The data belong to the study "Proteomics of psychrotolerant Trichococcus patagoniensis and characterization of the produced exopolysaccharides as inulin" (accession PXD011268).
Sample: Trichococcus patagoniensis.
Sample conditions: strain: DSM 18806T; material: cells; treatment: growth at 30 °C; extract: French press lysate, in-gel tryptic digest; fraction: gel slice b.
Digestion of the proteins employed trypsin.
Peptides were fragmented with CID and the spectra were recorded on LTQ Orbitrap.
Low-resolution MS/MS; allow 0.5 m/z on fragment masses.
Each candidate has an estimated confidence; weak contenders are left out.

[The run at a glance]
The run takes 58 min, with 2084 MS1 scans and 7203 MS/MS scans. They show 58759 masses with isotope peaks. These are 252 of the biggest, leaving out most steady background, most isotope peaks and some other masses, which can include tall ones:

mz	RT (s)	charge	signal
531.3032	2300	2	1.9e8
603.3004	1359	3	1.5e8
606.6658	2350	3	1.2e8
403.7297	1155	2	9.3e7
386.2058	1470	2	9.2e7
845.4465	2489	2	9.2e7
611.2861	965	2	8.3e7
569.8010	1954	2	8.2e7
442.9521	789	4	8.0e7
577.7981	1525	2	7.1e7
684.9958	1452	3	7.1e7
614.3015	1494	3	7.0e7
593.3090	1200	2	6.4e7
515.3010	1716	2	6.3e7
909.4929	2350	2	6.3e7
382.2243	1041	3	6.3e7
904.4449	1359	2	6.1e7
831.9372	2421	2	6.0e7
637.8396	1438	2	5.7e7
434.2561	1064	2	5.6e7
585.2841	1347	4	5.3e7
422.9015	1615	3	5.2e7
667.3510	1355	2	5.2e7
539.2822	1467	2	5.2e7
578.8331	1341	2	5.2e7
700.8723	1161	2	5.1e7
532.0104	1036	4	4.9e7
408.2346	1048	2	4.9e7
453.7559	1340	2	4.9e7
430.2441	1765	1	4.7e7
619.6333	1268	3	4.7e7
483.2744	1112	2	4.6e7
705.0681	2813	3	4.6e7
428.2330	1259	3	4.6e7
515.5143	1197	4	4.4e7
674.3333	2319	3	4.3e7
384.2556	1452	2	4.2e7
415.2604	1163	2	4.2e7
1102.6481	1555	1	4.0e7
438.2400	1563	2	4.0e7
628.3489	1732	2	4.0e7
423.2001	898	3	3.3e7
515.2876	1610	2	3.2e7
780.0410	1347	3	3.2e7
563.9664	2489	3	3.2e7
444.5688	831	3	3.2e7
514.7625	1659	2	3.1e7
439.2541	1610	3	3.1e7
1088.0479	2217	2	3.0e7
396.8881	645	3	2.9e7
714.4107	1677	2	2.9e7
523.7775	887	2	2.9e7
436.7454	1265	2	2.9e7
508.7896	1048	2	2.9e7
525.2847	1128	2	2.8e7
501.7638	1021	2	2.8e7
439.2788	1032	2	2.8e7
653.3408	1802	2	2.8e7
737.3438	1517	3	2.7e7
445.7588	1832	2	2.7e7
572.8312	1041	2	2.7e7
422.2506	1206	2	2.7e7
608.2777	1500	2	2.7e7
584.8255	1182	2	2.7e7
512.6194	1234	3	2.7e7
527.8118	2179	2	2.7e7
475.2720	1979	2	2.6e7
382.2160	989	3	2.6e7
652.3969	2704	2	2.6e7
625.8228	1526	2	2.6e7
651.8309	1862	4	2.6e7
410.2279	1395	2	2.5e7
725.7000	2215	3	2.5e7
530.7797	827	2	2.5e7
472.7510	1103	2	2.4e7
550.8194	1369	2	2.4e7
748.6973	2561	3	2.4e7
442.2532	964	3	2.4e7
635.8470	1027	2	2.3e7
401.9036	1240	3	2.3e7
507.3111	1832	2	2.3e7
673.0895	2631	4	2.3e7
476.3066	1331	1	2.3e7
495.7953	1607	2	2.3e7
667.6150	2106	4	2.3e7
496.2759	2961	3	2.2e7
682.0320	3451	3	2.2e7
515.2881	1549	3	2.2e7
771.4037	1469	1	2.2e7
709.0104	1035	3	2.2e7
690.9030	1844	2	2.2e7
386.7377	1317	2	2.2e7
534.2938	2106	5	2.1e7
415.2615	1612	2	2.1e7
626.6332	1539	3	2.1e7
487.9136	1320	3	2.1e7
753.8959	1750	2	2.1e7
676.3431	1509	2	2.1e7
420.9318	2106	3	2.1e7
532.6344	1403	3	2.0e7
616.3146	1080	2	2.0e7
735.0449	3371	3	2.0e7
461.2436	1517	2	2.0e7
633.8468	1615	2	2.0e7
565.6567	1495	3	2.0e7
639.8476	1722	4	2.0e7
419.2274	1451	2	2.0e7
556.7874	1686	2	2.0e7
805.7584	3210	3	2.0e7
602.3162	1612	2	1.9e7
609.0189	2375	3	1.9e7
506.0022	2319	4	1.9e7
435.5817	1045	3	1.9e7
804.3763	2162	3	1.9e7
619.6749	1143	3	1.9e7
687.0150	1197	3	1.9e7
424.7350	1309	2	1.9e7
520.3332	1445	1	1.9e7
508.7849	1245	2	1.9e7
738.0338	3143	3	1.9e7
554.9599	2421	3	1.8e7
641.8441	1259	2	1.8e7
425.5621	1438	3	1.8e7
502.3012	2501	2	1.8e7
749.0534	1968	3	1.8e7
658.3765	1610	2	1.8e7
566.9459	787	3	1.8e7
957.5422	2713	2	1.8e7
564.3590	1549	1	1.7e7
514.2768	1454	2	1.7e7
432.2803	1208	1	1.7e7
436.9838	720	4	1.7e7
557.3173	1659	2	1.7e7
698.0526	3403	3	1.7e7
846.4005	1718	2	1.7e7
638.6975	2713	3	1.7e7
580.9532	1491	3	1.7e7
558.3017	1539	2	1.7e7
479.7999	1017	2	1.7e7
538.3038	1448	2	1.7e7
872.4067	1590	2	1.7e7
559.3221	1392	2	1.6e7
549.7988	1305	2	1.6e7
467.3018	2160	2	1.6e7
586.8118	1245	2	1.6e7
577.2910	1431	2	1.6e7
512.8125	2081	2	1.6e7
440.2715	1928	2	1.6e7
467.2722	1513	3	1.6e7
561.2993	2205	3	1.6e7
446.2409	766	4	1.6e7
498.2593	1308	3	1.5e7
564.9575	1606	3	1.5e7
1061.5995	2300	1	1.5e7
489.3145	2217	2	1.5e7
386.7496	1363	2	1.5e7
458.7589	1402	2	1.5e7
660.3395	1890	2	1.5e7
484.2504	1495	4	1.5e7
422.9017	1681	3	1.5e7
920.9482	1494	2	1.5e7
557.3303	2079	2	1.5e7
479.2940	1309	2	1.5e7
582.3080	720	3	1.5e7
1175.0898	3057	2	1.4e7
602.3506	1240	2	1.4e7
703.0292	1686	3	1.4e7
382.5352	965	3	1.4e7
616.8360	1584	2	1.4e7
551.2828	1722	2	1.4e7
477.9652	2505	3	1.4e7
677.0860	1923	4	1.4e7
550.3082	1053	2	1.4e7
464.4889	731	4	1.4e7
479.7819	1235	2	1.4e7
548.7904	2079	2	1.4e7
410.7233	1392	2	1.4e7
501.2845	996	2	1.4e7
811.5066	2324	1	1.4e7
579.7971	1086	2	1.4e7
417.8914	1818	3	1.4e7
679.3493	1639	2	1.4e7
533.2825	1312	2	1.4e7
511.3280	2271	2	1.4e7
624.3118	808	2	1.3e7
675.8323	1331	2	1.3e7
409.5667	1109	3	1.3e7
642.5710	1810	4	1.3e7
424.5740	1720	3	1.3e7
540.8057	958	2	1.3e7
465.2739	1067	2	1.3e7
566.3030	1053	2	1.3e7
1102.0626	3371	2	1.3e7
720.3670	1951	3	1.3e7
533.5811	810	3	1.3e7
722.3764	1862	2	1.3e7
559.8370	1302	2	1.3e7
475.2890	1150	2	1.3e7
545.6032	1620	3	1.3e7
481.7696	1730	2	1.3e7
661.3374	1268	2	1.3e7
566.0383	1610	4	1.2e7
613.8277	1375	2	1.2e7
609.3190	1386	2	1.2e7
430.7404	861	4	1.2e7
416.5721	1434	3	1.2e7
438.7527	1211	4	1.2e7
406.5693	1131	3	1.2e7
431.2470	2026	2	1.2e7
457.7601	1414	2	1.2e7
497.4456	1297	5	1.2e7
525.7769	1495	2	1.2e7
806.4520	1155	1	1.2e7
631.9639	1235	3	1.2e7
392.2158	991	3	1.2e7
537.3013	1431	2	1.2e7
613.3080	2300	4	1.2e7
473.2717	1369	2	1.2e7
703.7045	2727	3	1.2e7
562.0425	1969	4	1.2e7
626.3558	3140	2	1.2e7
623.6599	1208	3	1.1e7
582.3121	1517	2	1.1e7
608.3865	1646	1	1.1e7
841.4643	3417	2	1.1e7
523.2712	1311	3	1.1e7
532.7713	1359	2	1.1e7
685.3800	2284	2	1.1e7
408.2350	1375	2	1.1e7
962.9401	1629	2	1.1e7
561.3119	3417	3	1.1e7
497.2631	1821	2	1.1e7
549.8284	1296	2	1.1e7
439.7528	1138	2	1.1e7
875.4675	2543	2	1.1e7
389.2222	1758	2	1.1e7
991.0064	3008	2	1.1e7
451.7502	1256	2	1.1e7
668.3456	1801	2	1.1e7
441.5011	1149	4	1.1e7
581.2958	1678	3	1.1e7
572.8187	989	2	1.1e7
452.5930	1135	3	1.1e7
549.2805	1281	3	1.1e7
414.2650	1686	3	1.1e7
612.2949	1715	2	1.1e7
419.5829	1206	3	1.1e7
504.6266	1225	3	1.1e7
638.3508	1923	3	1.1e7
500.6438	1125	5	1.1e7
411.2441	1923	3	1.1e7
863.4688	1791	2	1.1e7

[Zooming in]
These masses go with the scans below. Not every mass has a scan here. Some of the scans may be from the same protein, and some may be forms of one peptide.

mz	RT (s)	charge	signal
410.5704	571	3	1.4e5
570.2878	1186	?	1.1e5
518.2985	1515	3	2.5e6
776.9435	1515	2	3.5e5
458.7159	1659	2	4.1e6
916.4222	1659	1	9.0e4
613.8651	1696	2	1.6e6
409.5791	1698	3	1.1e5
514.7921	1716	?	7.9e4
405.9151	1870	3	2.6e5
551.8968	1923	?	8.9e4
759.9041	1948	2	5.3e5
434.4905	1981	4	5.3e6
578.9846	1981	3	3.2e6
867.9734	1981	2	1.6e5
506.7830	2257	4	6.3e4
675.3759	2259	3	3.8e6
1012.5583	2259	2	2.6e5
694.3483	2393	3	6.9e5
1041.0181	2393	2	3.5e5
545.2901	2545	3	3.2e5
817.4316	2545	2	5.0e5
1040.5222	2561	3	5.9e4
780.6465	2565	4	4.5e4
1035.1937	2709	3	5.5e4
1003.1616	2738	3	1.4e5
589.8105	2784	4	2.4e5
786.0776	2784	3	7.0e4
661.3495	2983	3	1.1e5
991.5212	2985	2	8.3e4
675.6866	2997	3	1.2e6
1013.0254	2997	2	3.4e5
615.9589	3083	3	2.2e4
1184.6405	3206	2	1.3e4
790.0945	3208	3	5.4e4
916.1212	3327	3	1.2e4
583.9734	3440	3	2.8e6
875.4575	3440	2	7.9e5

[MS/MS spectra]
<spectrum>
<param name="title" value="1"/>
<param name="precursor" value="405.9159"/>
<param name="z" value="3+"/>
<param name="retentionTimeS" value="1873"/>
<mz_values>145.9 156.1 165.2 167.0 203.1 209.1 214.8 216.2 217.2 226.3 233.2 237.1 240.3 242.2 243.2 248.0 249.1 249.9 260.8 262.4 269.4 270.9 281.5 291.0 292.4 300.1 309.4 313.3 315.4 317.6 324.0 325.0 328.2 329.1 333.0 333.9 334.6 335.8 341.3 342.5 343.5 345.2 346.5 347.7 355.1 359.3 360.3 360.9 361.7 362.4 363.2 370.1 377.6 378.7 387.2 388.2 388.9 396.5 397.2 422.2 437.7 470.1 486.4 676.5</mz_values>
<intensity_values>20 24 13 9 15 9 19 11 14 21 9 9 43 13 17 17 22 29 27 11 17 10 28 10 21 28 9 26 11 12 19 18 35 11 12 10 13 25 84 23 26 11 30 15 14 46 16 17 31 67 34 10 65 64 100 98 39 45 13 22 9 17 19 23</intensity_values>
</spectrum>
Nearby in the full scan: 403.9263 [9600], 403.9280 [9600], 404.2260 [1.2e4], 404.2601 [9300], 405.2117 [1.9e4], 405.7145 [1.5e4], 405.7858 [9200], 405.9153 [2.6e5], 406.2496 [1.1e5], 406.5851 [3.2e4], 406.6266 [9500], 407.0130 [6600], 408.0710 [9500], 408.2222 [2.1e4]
Ions assigned: none made
Suggested sequence: no confident match

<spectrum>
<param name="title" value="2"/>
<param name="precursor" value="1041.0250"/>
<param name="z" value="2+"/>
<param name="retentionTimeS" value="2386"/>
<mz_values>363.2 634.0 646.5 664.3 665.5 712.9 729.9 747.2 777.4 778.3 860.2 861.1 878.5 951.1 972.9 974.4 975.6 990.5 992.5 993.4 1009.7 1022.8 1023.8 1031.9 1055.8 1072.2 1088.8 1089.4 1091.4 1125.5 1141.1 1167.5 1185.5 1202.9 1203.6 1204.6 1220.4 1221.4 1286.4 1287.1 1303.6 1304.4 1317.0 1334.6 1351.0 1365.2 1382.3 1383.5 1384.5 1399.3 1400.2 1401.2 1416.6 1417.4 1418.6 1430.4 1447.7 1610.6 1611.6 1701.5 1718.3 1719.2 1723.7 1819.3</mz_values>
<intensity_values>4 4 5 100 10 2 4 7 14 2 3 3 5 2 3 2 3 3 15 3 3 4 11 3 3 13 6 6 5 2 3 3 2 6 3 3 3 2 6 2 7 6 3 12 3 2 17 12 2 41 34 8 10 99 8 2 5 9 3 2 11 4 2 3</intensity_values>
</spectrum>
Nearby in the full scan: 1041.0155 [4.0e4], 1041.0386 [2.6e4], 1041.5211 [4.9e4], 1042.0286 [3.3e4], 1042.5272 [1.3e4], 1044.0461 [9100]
Ions assigned: 363.2 (y3) | 634.0 (b5) | 664.3 (y6) | 665.5 (y6 13C) | 747.2 (b6) | 777.4 (y7) | 778.3 (y7 13C) | 878.5 (y8) | 974.4 (y9-H2O) | 990.5 (b8) | 992.5 (y9) | 993.4 (y9 13C) | 1031.9 (prec-H2O^2) | 1072.2 (b9-NH3) | 1089.4 (b9) | 1091.4 (y10) | 1185.5 (b10-H2O) | 1220.4 (y11) | 1221.4 (y11 13C) | 1286.4 (b11-H2O) | 1334.6 (y12) | 1417.4 (b12) | 1418.6 (b12 13C) | 1447.7 (y13) | 1610.6 (y14) | 1611.6 (y14 13C) | 1723.7 (y15)
Suggested sequence: NNEIYINEVNTLPGFTSR - high

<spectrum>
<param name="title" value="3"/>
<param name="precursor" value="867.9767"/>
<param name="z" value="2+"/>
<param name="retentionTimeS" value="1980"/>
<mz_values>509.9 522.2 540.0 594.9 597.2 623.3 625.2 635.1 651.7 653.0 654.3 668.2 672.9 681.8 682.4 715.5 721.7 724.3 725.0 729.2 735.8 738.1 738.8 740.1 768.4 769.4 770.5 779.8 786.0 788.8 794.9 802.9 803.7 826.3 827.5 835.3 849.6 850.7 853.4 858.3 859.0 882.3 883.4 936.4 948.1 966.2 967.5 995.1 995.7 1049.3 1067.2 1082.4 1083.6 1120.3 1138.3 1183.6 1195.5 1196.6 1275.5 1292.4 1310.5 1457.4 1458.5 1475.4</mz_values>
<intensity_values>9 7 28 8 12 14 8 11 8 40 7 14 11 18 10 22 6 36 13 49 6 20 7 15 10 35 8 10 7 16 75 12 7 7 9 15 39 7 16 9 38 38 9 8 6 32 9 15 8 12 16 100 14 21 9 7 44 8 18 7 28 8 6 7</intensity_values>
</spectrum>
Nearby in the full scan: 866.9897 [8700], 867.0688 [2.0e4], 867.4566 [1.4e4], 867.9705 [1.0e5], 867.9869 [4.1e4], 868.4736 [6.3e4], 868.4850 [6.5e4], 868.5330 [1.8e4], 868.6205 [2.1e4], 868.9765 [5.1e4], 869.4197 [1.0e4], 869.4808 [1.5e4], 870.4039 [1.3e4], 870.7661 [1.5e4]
Ions assigned: 522.2 (b5-H2O) | 540.0 (b5) | 597.2 (y5) | 625.2 (a6) | 635.1 (b6-H2O) | 653.0 (b6) | 668.2 (y6) | 681.8 (b13^2) | 724.3 (y13^2) | 740.1 (b7) | 769.4 (y7) | 770.5 (y7 13C) | 788.8 (y14^2) | 794.9 (b15^2) | 835.3 (b8-H2O) | 853.4 (b8) | 859.0 (prec-H2O^2) | 882.3 (y8) | 883.4 (y8 13C) | 948.1 (b9-H2O) | 966.2 (b9) | 1049.3 (b10-H2O) | 1067.2 (b10) | 1082.4 (y10) | 1120.3 (b11-H2O) | 1138.3 (b11) | 1195.5 (y11) | 1196.6 (y11 13C) | 1275.5 (b12) | 1292.4 (y12-H2O) | 1310.5 (y12) | 1457.4 (b14-H2O) | 1458.5 (b14-H2O 13C) | 1475.4 (b14)
Suggested sequence: SAEHDISILTAHSIIK - high

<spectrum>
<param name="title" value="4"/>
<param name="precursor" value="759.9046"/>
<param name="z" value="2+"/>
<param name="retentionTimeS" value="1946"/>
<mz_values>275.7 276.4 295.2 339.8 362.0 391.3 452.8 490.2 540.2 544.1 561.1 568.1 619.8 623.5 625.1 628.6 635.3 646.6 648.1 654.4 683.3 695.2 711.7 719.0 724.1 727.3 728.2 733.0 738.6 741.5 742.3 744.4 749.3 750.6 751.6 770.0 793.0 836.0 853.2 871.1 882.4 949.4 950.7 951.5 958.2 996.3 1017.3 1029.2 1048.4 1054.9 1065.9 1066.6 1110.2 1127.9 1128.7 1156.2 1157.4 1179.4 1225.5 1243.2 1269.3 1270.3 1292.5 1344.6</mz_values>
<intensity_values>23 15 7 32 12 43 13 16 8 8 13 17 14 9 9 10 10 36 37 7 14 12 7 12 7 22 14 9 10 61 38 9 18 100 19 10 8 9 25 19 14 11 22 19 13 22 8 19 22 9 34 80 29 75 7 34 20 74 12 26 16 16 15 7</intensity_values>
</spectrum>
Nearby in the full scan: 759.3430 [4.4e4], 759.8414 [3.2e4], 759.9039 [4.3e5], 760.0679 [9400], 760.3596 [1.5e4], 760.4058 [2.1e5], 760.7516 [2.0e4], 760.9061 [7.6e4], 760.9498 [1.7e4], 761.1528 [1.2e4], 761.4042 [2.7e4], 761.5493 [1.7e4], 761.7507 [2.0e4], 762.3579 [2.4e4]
Ions assigned: 339.8 (b3) | 391.3 (y3) | 490.2 (y4) | 540.2 (a5) | 544.1 (y5-NH3) | 561.1 (y5) | 568.1 (b5) | 646.6 (y12^2) | 648.1 (y6) | 683.3 (b6) | 749.3 (y7) | 750.6 (prec-H2O^2) | 836.0 (y8) | 853.2 (b8-H2O) | 871.1 (b8) | 958.2 (b9) | 1029.2 (b10) | 1066.6 (y10) | 1179.4 (y11) | 1225.5 (b12-H2O) | 1292.5 (y12) | 1344.6 (b13)
Suggested sequence: ILILDDSTSAVDTR - high

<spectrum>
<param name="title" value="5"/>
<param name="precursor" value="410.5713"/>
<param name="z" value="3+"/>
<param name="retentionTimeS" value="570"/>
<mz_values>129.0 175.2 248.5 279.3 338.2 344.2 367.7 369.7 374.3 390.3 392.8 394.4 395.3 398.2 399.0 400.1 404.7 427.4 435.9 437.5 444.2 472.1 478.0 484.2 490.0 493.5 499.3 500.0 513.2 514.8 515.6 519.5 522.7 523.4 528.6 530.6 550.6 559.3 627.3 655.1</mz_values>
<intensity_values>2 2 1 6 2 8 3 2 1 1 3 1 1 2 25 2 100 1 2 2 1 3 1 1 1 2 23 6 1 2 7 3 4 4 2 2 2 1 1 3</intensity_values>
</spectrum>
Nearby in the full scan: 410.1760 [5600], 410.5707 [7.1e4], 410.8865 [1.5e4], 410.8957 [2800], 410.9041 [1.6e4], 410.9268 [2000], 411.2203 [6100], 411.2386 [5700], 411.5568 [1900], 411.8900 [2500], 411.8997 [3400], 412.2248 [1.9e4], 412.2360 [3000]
Ions assigned: 175.2 (y1) | 279.3 (y4^2) | 367.7 (y9^3) | 399.0 (y6-H2O^2 or b4-NH3) | 404.7 (prec-H2O^3) | 472.1 (y7^2) | 515.6 (y8^2)
Suggested sequence: EASKQEIIRR - high

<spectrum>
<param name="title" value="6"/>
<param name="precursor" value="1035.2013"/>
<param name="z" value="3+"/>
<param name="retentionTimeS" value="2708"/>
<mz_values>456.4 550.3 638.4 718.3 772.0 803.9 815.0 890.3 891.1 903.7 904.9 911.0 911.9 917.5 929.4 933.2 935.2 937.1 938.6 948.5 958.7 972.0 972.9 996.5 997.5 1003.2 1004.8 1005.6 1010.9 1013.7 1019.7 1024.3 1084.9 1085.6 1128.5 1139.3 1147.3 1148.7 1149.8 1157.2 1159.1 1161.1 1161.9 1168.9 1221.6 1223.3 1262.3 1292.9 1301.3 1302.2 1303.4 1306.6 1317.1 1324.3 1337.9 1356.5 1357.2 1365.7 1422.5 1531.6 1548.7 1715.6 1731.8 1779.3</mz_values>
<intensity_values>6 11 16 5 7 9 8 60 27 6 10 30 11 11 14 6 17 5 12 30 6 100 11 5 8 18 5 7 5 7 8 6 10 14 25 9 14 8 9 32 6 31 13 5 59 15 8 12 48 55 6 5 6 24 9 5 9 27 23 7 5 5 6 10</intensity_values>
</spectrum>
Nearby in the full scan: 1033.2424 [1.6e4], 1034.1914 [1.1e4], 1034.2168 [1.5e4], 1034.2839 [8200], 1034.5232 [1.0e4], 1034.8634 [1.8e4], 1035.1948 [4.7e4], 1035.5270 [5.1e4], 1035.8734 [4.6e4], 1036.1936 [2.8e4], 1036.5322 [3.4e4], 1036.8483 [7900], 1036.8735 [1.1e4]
Ions assigned: 638.4 (y13^2) | 890.3 (y17^2) | 911.0 (y25^3) | 935.2 (b8) | 948.5 (y26^3) | 972.0 (y18^2) | 997.5 (y27^3) | 1084.9 (y20^2) | 1128.5 (y21^2) | 1147.3 (y12) | 1157.2 (y22^2) | 1221.6 (y23^2) | 1301.3 (y24^2 or b23^2) | 1306.6 (b11-H2O) | 1324.3 (b11) | 1356.5 (y25-H2O^2) | 1365.7 (y25^2) | 1422.5 (y26^2) | 1715.6 (b14)
Suggested sequence: IFIQC(cam)EGSLIYPMYIKPANMGSSVGISK - fairly high

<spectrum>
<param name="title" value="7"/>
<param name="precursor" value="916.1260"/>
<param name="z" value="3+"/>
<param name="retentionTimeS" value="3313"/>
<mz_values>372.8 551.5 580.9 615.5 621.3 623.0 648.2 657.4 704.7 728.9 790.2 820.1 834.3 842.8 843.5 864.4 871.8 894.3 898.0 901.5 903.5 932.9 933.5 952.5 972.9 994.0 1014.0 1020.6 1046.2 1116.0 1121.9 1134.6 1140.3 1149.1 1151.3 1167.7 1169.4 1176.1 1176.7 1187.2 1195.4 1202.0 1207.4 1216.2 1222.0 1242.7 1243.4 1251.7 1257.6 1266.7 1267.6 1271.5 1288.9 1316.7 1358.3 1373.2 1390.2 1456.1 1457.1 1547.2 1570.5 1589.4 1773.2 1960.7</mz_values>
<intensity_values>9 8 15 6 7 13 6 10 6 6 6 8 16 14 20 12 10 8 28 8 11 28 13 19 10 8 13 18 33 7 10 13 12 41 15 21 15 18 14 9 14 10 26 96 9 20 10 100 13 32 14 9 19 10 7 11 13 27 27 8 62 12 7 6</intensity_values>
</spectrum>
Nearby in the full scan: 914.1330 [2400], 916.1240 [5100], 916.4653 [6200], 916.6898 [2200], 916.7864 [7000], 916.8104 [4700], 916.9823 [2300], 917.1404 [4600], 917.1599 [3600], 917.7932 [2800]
Ions assigned: 615.5 (b6) | 790.2 (y7) | 843.5 (b8) | 871.8 (b17^2) | 903.5 (y8) | 952.5 (y18^2) | 1216.2 (y23^2) | 1251.7 (y24^2) | 1271.5 (y12-H2O) | 1358.3 (b13) | 1570.5 (b15)
Suggested sequence: MIAGLEDISEGELVIGDTLM(ox)NDVAPK - fairly high

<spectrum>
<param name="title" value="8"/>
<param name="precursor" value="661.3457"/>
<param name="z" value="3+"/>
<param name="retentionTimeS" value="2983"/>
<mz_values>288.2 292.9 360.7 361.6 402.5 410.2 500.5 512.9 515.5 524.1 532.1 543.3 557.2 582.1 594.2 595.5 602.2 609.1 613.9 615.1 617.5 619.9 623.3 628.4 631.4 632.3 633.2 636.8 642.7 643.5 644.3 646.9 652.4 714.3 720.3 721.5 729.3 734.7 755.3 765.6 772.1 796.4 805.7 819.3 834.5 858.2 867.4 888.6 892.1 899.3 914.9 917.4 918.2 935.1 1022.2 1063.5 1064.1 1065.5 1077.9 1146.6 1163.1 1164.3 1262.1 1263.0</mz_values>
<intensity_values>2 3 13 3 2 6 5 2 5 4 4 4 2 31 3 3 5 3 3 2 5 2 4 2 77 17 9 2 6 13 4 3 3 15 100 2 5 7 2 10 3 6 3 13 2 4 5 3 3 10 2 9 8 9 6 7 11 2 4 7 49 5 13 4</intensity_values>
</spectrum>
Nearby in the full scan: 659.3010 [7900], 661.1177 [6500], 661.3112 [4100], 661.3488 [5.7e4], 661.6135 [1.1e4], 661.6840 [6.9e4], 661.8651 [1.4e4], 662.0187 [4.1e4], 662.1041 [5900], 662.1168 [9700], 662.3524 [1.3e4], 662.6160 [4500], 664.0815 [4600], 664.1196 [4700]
Ions assigned: 582.1 (b9^2) | 609.1 (b5) | 631.4 (b10^2) | 720.3 (y6) | 721.5 (y6 13C) | 772.1 (b6) | 819.3 (y7) | 899.3 (y14^2) | 935.1 (b7) | 1064.1 (b8) | 1163.1 (b9)
Suggested sequence: AIYFNYYEVVPVYITK - high

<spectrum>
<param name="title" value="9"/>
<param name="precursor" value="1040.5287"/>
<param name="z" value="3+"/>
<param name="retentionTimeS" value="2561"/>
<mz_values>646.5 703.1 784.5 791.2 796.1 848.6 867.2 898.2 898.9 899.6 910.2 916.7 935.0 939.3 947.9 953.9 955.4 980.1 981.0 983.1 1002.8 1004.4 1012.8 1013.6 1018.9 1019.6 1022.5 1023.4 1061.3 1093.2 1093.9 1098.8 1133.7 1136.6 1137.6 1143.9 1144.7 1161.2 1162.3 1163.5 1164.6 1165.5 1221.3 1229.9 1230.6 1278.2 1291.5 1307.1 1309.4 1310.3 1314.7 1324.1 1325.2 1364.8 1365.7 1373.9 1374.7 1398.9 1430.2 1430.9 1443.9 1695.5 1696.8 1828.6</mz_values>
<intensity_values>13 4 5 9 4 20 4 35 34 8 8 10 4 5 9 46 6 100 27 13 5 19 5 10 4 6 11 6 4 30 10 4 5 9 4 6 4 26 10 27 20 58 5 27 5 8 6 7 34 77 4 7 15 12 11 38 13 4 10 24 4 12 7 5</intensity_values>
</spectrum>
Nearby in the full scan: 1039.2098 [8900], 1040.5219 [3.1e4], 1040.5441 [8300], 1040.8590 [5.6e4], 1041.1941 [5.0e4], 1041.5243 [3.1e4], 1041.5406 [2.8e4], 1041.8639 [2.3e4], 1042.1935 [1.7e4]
Relative to scan 6, this peptide measures about 15.98 Da heavier. Moved by the same mass, divided by the ion's charge: that scan's y12 to 1163.5, y13^2 to 646.5, y17^2 to 898.2, y18^2 to 980.1, y20^2 to 1093.2.
Ions assigned: 646.5 (y13^2) | 703.1 (y14^2) | 784.5 (y15^2) | 791.2 (b6) | 898.2 (y17^2) | 953.9 (y26^3) | 980.1 (y18^2) | 1002.8 (y27^3) | 1093.2 (y20^2) | 1136.6 (y21^2) | 1163.5 (y12) | 1164.6 (y12 13C) | 1165.5 (y22^2) | 1229.9 (y23^2) | 1291.5 (y13) | 1309.4 (y24^2 or b23^2) | 1364.8 (y25-H2O^2) | 1373.9 (y25^2) | 1430.2 (y26^2) | 1443.9 (b26^2)
Suggested sequence: IFIQC(cam)EGSLIYPMYIKPANM(ox)GSSVGISK - high

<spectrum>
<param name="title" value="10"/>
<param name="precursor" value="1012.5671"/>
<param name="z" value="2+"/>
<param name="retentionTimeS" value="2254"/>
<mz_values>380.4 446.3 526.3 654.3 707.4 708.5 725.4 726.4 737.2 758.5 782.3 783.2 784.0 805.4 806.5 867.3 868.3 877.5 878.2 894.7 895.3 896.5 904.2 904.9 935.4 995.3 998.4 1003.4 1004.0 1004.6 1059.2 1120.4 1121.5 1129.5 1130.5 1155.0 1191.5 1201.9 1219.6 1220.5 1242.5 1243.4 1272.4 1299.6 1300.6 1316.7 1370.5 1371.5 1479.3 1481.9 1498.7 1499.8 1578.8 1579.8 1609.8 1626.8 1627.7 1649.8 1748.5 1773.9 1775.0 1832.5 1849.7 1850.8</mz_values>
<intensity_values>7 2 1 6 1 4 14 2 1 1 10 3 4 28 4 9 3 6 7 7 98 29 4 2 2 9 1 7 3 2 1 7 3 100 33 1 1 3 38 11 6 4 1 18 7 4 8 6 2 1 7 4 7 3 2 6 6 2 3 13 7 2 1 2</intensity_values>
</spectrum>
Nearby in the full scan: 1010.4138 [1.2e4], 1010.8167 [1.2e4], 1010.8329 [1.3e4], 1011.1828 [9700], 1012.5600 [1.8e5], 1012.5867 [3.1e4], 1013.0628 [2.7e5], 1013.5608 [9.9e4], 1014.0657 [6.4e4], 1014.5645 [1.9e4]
Ions assigned: 654.3 (b5) | 725.4 (b6) | 726.4 (b6 13C) | 782.3 (b7) | 783.2 (b7 13C) | 805.4 (y7) | 806.5 (y7 13C) | 867.3 (a8) | 877.5 (b8-H2O) | 895.3 (b8) | 896.5 (b8 13C) | 1003.4 (prec-H2O^2) | 1120.4 (b10) | 1121.5 (b10 13C) | 1129.5 (y10) | 1130.5 (y10 13C) | 1219.6 (b11) | 1220.5 (b11 13C) | 1242.5 (y11) | 1243.4 (y11 13C) | 1299.6 (y12) | 1300.6 (y12 13C) | 1316.7 (b12) | 1370.5 (y13) | 1371.5 (y13 13C) | 1498.7 (y14) | 1499.8 (y14 13C) | 1578.8 (b14) | 1579.8 (b14 13C) | 1626.8 (y15) | 1627.7 (y15 13C) | 1649.8 (b15) | 1773.9 (y16) | 1775.0 (y16 13C)
Suggested sequence: HLFQQAGLPQVPYVAVTR - high

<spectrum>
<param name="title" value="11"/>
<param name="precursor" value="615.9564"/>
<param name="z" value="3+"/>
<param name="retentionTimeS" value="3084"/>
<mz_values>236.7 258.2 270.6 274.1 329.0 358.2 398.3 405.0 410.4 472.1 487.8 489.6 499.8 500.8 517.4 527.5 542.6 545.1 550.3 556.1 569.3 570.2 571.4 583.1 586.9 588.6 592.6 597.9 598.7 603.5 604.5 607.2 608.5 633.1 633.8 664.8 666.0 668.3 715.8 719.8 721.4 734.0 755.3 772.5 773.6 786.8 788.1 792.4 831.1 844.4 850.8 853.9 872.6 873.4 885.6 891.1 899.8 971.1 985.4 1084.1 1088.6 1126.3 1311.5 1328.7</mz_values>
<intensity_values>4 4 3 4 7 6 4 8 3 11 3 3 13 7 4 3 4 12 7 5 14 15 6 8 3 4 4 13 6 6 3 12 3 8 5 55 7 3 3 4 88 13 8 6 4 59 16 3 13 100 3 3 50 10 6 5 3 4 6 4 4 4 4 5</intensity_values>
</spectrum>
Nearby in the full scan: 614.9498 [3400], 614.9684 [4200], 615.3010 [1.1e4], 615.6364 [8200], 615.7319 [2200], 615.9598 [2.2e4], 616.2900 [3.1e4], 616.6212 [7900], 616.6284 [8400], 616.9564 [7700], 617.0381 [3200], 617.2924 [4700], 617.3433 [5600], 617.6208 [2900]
Ions assigned: 274.1 (b3) | 405.0 (b4) | 542.6 (y10^2) | 569.3 (y5) | 607.2 (y11^2) | 633.1 (b6) | 664.8 (y12^2) | 668.3 (y6) | 721.4 (y13^2) | 755.3 (y7) | 786.8 (y14^2) | 844.4 (y15^2) | 872.6 (y16^2) | 985.4 (y9) | 1328.7 (y12)
Suggested sequence: TGDMIDEVMVSVMHGPK - high

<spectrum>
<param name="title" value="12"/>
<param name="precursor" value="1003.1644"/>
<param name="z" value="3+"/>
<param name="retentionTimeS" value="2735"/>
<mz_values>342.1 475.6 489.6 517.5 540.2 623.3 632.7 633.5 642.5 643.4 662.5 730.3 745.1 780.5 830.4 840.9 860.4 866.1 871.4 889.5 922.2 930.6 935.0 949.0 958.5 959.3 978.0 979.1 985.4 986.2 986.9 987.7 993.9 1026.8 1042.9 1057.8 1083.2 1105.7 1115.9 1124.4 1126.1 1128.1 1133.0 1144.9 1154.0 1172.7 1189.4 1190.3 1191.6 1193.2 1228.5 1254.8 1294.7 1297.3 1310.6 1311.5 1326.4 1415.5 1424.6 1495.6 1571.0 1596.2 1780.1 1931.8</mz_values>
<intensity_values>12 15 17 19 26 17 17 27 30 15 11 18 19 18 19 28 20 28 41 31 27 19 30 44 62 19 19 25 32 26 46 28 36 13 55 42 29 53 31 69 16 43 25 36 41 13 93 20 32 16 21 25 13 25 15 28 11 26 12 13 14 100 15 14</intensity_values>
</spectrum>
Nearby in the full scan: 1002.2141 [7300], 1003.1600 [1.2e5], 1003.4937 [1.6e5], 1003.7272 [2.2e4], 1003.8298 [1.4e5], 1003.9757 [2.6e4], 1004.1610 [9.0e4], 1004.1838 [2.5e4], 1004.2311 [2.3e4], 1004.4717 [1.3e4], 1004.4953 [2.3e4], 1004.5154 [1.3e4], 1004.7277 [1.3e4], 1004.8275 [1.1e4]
Ions assigned: 517.5 (y5) | 922.2 (y8) | 978.0 (b19-H2O^2) | 986.9 (b19^2) | 1172.7 (b22-H2O^2) | 1228.5 (b12) | 1294.7 (b24^2) | 1311.5 (y24^2) | 1424.6 (b14) | 1495.6 (b15 or y13-NH3) | 1780.1 (y16)
Suggested sequence: AGAWIQGQSLSEPVAFSENLYLEPGSEK - low

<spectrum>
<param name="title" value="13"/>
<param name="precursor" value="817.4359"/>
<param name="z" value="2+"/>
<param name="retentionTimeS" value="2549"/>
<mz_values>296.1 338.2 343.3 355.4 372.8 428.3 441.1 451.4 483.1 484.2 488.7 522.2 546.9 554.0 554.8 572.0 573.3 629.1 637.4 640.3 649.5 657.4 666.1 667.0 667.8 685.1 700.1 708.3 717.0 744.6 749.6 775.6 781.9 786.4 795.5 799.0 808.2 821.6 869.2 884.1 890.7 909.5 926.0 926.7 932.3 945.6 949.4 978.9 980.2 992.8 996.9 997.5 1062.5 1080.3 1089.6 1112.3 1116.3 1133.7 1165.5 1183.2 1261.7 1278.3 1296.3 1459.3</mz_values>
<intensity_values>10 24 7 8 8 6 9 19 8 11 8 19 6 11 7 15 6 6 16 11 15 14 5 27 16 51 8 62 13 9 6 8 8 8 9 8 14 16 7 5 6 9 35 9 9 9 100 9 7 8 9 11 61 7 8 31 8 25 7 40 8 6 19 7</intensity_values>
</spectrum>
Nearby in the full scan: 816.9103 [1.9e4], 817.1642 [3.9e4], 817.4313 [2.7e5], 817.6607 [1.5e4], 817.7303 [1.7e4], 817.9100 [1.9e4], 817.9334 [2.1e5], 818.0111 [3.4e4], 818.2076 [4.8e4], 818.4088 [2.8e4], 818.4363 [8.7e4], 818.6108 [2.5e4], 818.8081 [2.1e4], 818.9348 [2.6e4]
Ions assigned: 338.2 (y2) | 451.4 (y3) | 483.1 (b5-H2O) | 484.2 (b5-NH3) | 522.2 (y4) | 554.0 (b6-H2O) | 572.0 (b6) | 637.4 (y5) | 685.1 (b7) | 708.3 (y6) | 795.5 (b8-H2O) | 808.2 (prec-H2O^2) | 821.6 (y7) | 909.5 (b9-NH3) | 932.3 (y8-NH3) | 949.4 (y8) | 997.5 (b10) | 1062.5 (y9) | 1112.3 (b11) | 1133.7 (y10) | 1165.5 (b12-H2O) | 1261.7 (y11)
Suggested sequence: LSGDQAIQIADALYR - high

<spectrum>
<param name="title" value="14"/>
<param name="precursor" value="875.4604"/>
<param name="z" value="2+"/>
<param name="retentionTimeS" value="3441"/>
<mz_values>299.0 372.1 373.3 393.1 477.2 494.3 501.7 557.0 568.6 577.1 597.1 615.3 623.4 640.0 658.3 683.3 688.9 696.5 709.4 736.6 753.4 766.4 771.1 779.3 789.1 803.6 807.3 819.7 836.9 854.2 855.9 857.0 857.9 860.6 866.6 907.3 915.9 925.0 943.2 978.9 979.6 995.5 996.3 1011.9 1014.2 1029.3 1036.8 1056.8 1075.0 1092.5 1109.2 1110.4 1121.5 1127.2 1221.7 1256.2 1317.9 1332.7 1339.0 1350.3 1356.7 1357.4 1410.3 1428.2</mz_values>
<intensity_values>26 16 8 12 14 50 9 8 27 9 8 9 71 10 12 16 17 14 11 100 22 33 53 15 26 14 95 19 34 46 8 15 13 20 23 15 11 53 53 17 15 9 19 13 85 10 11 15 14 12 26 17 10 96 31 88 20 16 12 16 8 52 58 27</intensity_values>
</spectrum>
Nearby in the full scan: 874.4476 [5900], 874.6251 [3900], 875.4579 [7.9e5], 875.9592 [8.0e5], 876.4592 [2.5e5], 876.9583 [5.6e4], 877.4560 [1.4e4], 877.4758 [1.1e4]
Ions assigned: 372.1 (a4) | 393.1 (y3) | 494.3 (y4) | 623.4 (y5) | 640.0 (b6-H2O) | 658.3 (b6) | 771.1 (b7) | 789.1 (y7-H2O or y14^2) | 807.3 (y7) | 854.2 (b8-H2O) | 943.2 (b9) | 996.3 (b10-H2O) | 1014.2 (b10) | 1092.5 (y10) | 1109.2 (b11-H2O) | 1110.4 (b11-H2O 13C) | 1127.2 (b11) | 1221.7 (y11) | 1256.2 (b12) | 1350.3 (y12) | 1357.4 (b13)
Suggested sequence: ATNLEELTAAIETAFR - high

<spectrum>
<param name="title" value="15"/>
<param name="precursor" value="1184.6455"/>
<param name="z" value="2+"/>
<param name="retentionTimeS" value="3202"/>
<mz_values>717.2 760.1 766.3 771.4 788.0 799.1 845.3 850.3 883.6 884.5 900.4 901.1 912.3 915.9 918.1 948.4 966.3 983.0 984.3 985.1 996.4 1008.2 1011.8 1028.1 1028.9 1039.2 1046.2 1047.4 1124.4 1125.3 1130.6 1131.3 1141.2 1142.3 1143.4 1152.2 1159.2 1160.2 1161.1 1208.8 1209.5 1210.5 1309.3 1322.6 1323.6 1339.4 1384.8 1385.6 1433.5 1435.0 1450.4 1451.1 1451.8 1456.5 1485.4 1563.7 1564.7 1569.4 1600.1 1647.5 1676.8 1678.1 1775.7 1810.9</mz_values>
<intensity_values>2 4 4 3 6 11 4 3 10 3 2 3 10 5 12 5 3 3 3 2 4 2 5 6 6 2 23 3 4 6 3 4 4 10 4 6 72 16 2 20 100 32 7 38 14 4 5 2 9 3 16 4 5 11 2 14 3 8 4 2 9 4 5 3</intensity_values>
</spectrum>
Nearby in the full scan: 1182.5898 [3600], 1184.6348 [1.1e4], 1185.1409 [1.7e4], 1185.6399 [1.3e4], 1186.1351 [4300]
Ions assigned: 788.0 (b7-NH3) | 799.1 (y7) | 901.1 (b8-NH3) | 912.3 (y8) | 918.1 (b8) | 1046.2 (b9) | 1141.2 (b10-H2O) | 1142.3 (b10-NH3) | 1143.4 (b10-NH3 13C) | 1159.2 (b10) | 1160.2 (b10 13C) | 1209.5 (y11) | 1210.5 (y11 13C) | 1322.6 (y12) | 1323.6 (y12 13C) | 1433.5 (y13-NH3) | 1450.4 (y13) | 1456.5 (b13) | 1563.7 (y14) | 1564.7 (y14 13C) | 1569.4 (b14) | 1676.8 (y15) | 1775.7 (y16)
Suggested sequence: YGNEEVLLQIPAELPEEIIAK - fairly high

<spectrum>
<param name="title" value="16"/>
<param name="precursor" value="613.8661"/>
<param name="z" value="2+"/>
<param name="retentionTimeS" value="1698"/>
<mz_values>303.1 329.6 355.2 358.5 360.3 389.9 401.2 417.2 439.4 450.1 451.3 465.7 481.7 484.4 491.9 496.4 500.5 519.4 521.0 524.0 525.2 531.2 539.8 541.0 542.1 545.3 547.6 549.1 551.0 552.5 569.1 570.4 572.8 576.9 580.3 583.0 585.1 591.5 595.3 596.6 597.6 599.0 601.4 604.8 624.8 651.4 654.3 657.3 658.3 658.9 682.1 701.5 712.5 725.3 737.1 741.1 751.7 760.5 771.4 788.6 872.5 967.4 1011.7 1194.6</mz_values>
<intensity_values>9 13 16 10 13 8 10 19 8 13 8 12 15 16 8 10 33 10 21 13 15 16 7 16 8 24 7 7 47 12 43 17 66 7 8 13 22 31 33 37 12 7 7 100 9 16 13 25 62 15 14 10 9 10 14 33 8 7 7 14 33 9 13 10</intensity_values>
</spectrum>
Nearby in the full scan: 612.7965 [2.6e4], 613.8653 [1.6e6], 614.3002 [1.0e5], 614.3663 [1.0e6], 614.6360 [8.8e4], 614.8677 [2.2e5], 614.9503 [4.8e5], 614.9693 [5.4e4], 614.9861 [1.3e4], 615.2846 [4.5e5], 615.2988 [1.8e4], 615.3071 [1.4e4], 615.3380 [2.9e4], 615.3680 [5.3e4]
Ions assigned: 303.1 (y3) | 329.6 (y6^2) | 355.2 (b3) | 417.2 (y4) | 439.4 (b4-NH3) | 545.3 (y5) | 604.8 (prec-H2O^2) | 658.3 (y6) | 771.4 (y7) | 872.5 (y8)
Suggested sequence: ILQTILQNGAR - high

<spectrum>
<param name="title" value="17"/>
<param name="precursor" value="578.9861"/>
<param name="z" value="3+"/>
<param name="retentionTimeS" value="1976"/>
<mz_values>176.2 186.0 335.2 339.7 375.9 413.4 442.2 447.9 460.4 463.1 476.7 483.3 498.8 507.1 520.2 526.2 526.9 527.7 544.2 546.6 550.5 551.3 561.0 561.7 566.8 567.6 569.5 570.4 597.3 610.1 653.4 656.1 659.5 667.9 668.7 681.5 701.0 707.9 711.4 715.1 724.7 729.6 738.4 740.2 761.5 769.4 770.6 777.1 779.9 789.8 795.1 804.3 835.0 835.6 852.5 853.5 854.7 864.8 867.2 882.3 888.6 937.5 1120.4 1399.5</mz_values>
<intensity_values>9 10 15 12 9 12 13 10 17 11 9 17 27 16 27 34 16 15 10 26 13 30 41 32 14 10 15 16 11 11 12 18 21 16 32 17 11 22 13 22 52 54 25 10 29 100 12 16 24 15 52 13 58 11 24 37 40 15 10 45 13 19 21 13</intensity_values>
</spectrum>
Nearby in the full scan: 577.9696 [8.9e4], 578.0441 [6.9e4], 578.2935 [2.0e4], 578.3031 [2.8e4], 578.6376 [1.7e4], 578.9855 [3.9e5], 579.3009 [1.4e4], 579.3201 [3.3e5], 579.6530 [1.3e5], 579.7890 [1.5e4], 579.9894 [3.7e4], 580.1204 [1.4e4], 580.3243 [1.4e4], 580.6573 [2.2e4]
The same neutral mass as scan 3, at another charge and at about the same time. Shared peaks include that scan's b6, b7, b8, b15^2, y5, y7, y8 and y13^2.
Ions assigned: 442.2 (y8^2 or y4-H2O) | 460.4 (y4) | 498.8 (y9^2) | 561.0 (b11-H2O^2) | 597.3 (y5) | 653.4 (b6) | 656.1 (y12^2) | 668.7 (y6) | 724.7 (y13^2) | 729.6 (b14-H2O^2) | 738.4 (b14^2) | 740.2 (b7) | 769.4 (y7) | 770.6 (y7 13C) | 795.1 (b15^2) | 853.5 (b8) | 882.3 (y8)
Suggested sequence: SAEHDISILTAHSIIK - high

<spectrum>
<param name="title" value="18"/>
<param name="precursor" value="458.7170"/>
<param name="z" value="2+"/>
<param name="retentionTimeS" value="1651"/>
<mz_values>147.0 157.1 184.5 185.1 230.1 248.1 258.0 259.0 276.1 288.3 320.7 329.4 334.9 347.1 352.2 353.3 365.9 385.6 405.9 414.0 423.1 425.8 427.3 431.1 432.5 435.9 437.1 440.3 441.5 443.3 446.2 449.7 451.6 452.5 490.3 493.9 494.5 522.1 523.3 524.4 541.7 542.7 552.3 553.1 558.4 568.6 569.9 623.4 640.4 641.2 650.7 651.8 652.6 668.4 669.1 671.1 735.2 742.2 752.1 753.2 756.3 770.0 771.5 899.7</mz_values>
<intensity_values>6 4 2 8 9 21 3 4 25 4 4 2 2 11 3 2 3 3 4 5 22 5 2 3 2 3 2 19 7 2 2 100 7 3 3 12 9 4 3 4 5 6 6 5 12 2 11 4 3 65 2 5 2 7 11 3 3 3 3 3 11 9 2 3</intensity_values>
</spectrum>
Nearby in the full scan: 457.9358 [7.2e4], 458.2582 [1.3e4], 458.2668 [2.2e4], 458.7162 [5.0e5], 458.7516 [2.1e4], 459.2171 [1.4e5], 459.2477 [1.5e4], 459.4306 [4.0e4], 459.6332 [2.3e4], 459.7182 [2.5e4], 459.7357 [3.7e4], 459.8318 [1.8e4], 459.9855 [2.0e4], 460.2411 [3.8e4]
Ions assigned: 147.0 (y1) | 230.1 (y2-H2O) | 248.1 (y2) | 258.0 (b2-H2O) | 276.1 (b2) | 347.1 (y3) | 423.1 (b3) | 449.7 (prec-H2O^2) | 569.9 (b4) | 641.2 (y5) | 669.1 (b5) | 752.1 (b6-H2O) | 756.3 (y6) | 770.0 (b6)
Suggested sequence: C(cam)DFFVTK - high

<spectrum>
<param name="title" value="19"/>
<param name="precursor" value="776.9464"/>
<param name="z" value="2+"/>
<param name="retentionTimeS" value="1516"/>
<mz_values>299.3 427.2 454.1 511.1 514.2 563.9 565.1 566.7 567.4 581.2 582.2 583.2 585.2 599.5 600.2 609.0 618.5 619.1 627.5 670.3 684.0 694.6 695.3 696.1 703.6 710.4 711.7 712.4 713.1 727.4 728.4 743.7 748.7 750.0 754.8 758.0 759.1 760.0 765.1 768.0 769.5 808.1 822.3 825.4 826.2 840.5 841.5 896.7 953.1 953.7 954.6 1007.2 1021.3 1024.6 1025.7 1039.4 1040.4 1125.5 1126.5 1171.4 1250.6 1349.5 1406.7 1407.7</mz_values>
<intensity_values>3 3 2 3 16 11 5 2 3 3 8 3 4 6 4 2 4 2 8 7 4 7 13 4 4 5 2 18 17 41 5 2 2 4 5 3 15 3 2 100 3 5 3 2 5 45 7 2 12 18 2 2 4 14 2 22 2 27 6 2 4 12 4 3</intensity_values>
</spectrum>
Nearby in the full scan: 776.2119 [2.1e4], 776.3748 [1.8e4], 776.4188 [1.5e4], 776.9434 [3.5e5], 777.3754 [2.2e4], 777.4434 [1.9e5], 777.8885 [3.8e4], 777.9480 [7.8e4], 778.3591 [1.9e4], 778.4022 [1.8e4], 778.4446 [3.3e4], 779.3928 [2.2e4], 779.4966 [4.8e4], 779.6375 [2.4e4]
Ions assigned: 511.1 (b5-H2O) | 514.2 (y5) | 582.2 (b6-H2O) | 600.2 (b6) | 627.5 (y12^2) | 670.3 (y6) | 695.3 (b7-H2O) | 712.4 (y14^2) | 713.1 (b7) | 727.4 (y7) | 728.4 (y7 13C) | 768.0 (prec-H2O^2) | 826.2 (b8) | 840.5 (y8) | 841.5 (y8 13C) | 953.7 (y9) | 954.6 (y9 13C) | 1024.6 (y10) | 1025.7 (y10 13C) | 1039.4 (b10) | 1040.4 (b10 13C) | 1125.5 (y11) | 1126.5 (y11 13C) | 1250.6 (b12) | 1349.5 (b13)
Suggested sequence: EGLQTAIIGRPNVGK - high

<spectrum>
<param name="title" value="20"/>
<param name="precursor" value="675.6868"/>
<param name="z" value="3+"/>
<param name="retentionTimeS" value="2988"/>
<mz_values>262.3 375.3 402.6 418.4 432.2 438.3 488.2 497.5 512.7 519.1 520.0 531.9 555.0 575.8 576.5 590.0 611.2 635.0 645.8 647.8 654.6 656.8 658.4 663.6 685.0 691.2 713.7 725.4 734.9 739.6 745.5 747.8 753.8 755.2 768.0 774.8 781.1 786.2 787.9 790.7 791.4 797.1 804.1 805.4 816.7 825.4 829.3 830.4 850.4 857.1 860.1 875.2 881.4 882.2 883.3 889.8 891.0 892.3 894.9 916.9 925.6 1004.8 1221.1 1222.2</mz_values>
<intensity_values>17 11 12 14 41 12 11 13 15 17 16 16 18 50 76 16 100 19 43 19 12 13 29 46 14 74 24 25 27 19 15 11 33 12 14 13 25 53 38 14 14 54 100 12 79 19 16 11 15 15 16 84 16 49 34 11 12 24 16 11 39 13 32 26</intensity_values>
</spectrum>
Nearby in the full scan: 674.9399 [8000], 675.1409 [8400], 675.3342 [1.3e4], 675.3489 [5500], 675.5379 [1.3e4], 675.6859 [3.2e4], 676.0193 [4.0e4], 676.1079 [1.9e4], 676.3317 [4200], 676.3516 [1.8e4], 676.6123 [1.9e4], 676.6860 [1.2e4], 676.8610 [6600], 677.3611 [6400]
Ions assigned: 375.3 (y3) | 402.6 (y8^2 or b7^2) | 432.2 (y4) | 438.3 (y9^2 or b8^2) | 519.1 (y5 or b4) | 575.8 (y11^2 or b10^2) | 590.0 (b5) | 611.2 (y12^2 or b11^2) | 691.2 (y7 or b6) | 725.4 (b13^2) | 753.8 (y15^2 or b14^2) | 786.2 (b7-H2O or y8-H2O) | 797.1 (b15^2) | 804.1 (y8 or b7) | 816.7 (b16-H2O^2) | 875.2 (y9 or b8) | 882.2 (b17^2) | 892.3 (y17^2) | 916.9 (b18-H2O^2) | 925.6 (b18^2)
Suggested sequence: LQNYATIAFQALDGSGLSR - high

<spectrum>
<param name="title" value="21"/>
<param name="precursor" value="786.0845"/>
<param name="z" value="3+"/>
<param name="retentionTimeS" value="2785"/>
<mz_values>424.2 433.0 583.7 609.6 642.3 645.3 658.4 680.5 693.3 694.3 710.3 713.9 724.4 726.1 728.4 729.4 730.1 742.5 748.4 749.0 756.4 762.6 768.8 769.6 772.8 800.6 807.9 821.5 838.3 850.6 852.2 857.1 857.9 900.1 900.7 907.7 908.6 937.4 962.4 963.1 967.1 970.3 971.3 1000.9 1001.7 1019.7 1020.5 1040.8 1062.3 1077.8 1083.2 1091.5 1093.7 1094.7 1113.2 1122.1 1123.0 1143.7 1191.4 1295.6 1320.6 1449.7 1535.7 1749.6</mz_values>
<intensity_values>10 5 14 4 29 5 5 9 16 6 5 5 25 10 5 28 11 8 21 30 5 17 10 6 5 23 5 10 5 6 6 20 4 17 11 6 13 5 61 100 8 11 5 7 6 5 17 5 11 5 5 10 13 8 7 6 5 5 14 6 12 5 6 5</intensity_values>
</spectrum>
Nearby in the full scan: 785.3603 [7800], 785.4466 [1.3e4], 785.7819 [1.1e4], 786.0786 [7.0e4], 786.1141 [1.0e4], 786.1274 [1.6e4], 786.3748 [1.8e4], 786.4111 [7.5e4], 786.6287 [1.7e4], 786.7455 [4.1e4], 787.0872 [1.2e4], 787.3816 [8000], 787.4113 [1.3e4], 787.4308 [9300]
Ions assigned: 433.0 (b4) | 583.7 (y9^2) | 642.3 (y15^3) | 658.4 (b6) | 680.5 (y16^3) | 693.3 (y5) | 694.3 (y5 13C) | 729.4 (y17^3) | 748.4 (y18^3) | 768.8 (b13^2) | 821.5 (y6) | 908.6 (y7) | 962.4 (y15^2) | 970.3 (b16^2) | 1020.5 (y16^2) | 1062.3 (b9) | 1091.5 (b18^2) | 1093.7 (y17^2) | 1113.2 (y18-H2O^2) | 1122.1 (y18^2) | 1191.4 (b10) | 1320.6 (b11) | 1535.7 (b13)
Suggested sequence: IGFDPQKYIEEQSKYILER - high

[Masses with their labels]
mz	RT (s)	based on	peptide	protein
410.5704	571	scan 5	EASKQEIIRR	Uncharacterized protein (UPF0371 family) (A0A2T5I9Z1)
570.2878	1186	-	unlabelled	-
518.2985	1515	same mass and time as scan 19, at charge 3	EGLQTAIIGRPNVGK	mnmE
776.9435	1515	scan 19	EGLQTAIIGRPNVGK	mnmE
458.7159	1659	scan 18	C(cam)DFFVTK	ddl
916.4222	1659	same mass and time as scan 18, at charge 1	C(cam)DFFVTK	ddl
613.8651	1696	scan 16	ILQTILQNGAR	mnmE
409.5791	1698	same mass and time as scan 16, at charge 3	ILQTILQNGAR	mnmE
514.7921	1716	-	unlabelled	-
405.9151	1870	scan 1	unlabelled	-
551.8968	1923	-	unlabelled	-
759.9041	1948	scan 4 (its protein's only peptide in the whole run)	ILILDDSTSAVDTR	ATP-binding cassette subfamily B protein (A0A2T5IPT7) (rests on one peptide)
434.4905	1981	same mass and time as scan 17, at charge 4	SAEHDISILTAHSIIK	ddl
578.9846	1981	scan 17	SAEHDISILTAHSIIK	ddl
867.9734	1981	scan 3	SAEHDISILTAHSIIK	ddl
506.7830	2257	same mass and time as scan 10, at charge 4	HLFQQAGLPQVPYVAVTR	ddl
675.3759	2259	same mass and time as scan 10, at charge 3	HLFQQAGLPQVPYVAVTR	ddl
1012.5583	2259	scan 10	HLFQQAGLPQVPYVAVTR	ddl
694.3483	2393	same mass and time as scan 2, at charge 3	NNEIYINEVNTLPGFTSR	ddl
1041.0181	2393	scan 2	NNEIYINEVNTLPGFTSR	ddl
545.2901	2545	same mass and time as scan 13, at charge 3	LSGDQAIQIADALYR	mnmE
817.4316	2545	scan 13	LSGDQAIQIADALYR	mnmE
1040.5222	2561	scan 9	IFIQC(cam)EGSLIYPMYIKPANM(ox)GSSVGISK	ddl
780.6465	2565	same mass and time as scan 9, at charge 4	IFIQC(cam)EGSLIYPMYIKPANM(ox)GSSVGISK	ddl
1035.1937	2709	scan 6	IFIQC(cam)EGSLIYPMYIKPANMGSSVGISK	ddl
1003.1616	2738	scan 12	AGAWIQGQSLSEPVAFSENLYLEPGSEK (only a guess)	ddl, if the peptide is right
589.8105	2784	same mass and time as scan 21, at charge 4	IGFDPQKYIEEQSKYILER	Uncharacterized protein (UPF0371 family) (A0A2T5I9Z1)
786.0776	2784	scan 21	IGFDPQKYIEEQSKYILER	Uncharacterized protein (UPF0371 family) (A0A2T5I9Z1)
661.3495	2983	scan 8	AIYFNYYEVVPVYITK	ddl
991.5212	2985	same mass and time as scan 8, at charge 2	AIYFNYYEVVPVYITK	ddl
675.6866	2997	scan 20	LQNYATIAFQALDGSGLSR	ddl
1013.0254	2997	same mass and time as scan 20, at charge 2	LQNYATIAFQALDGSGLSR	ddl
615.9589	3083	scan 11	TGDMIDEVMVSVMHGPK	mnmE
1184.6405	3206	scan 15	YGNEEVLLQIPAELPEEIIAK	ddl
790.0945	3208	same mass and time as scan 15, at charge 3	YGNEEVLLQIPAELPEEIIAK	ddl
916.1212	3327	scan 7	MIAGLEDISEGELVIGDTLM(ox)NDVAPK	Carbohydrate ABC transporter ATP-binding protein (CUT1 family) (A0A2T5IJI8)
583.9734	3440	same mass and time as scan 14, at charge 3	ATNLEELTAAIETAFR	ddl
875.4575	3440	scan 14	ATNLEELTAAIETAFR	ddl

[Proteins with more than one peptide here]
- Scans 2, 3, 6, 8, 9, 10, 14, 15, 17, 18 and 20: 9 peptides of D-alanine--D-alanine ligase (ddl, A0A2T5IF54). These scans cover residues 11-42, 141-158, 168-211 and 258-322 of its 361 residues. Scan 12 may belong here too.
- Scans 5 and 21: 2 peptides of Uncharacterized protein (UPF0371 family) (C8U37_1271, A0A2T5I9Z1). These scans cover residues 4-22 and 298-307 of its 502 residues.
- Scans 11, 13, 16 and 19: 4 peptides of tRNA modification GTPase MnmE (mnmE, A0A2T5IIH8). These scans cover residues 26-40, 64-80, 102-112 and 224-238 of its 463 residues.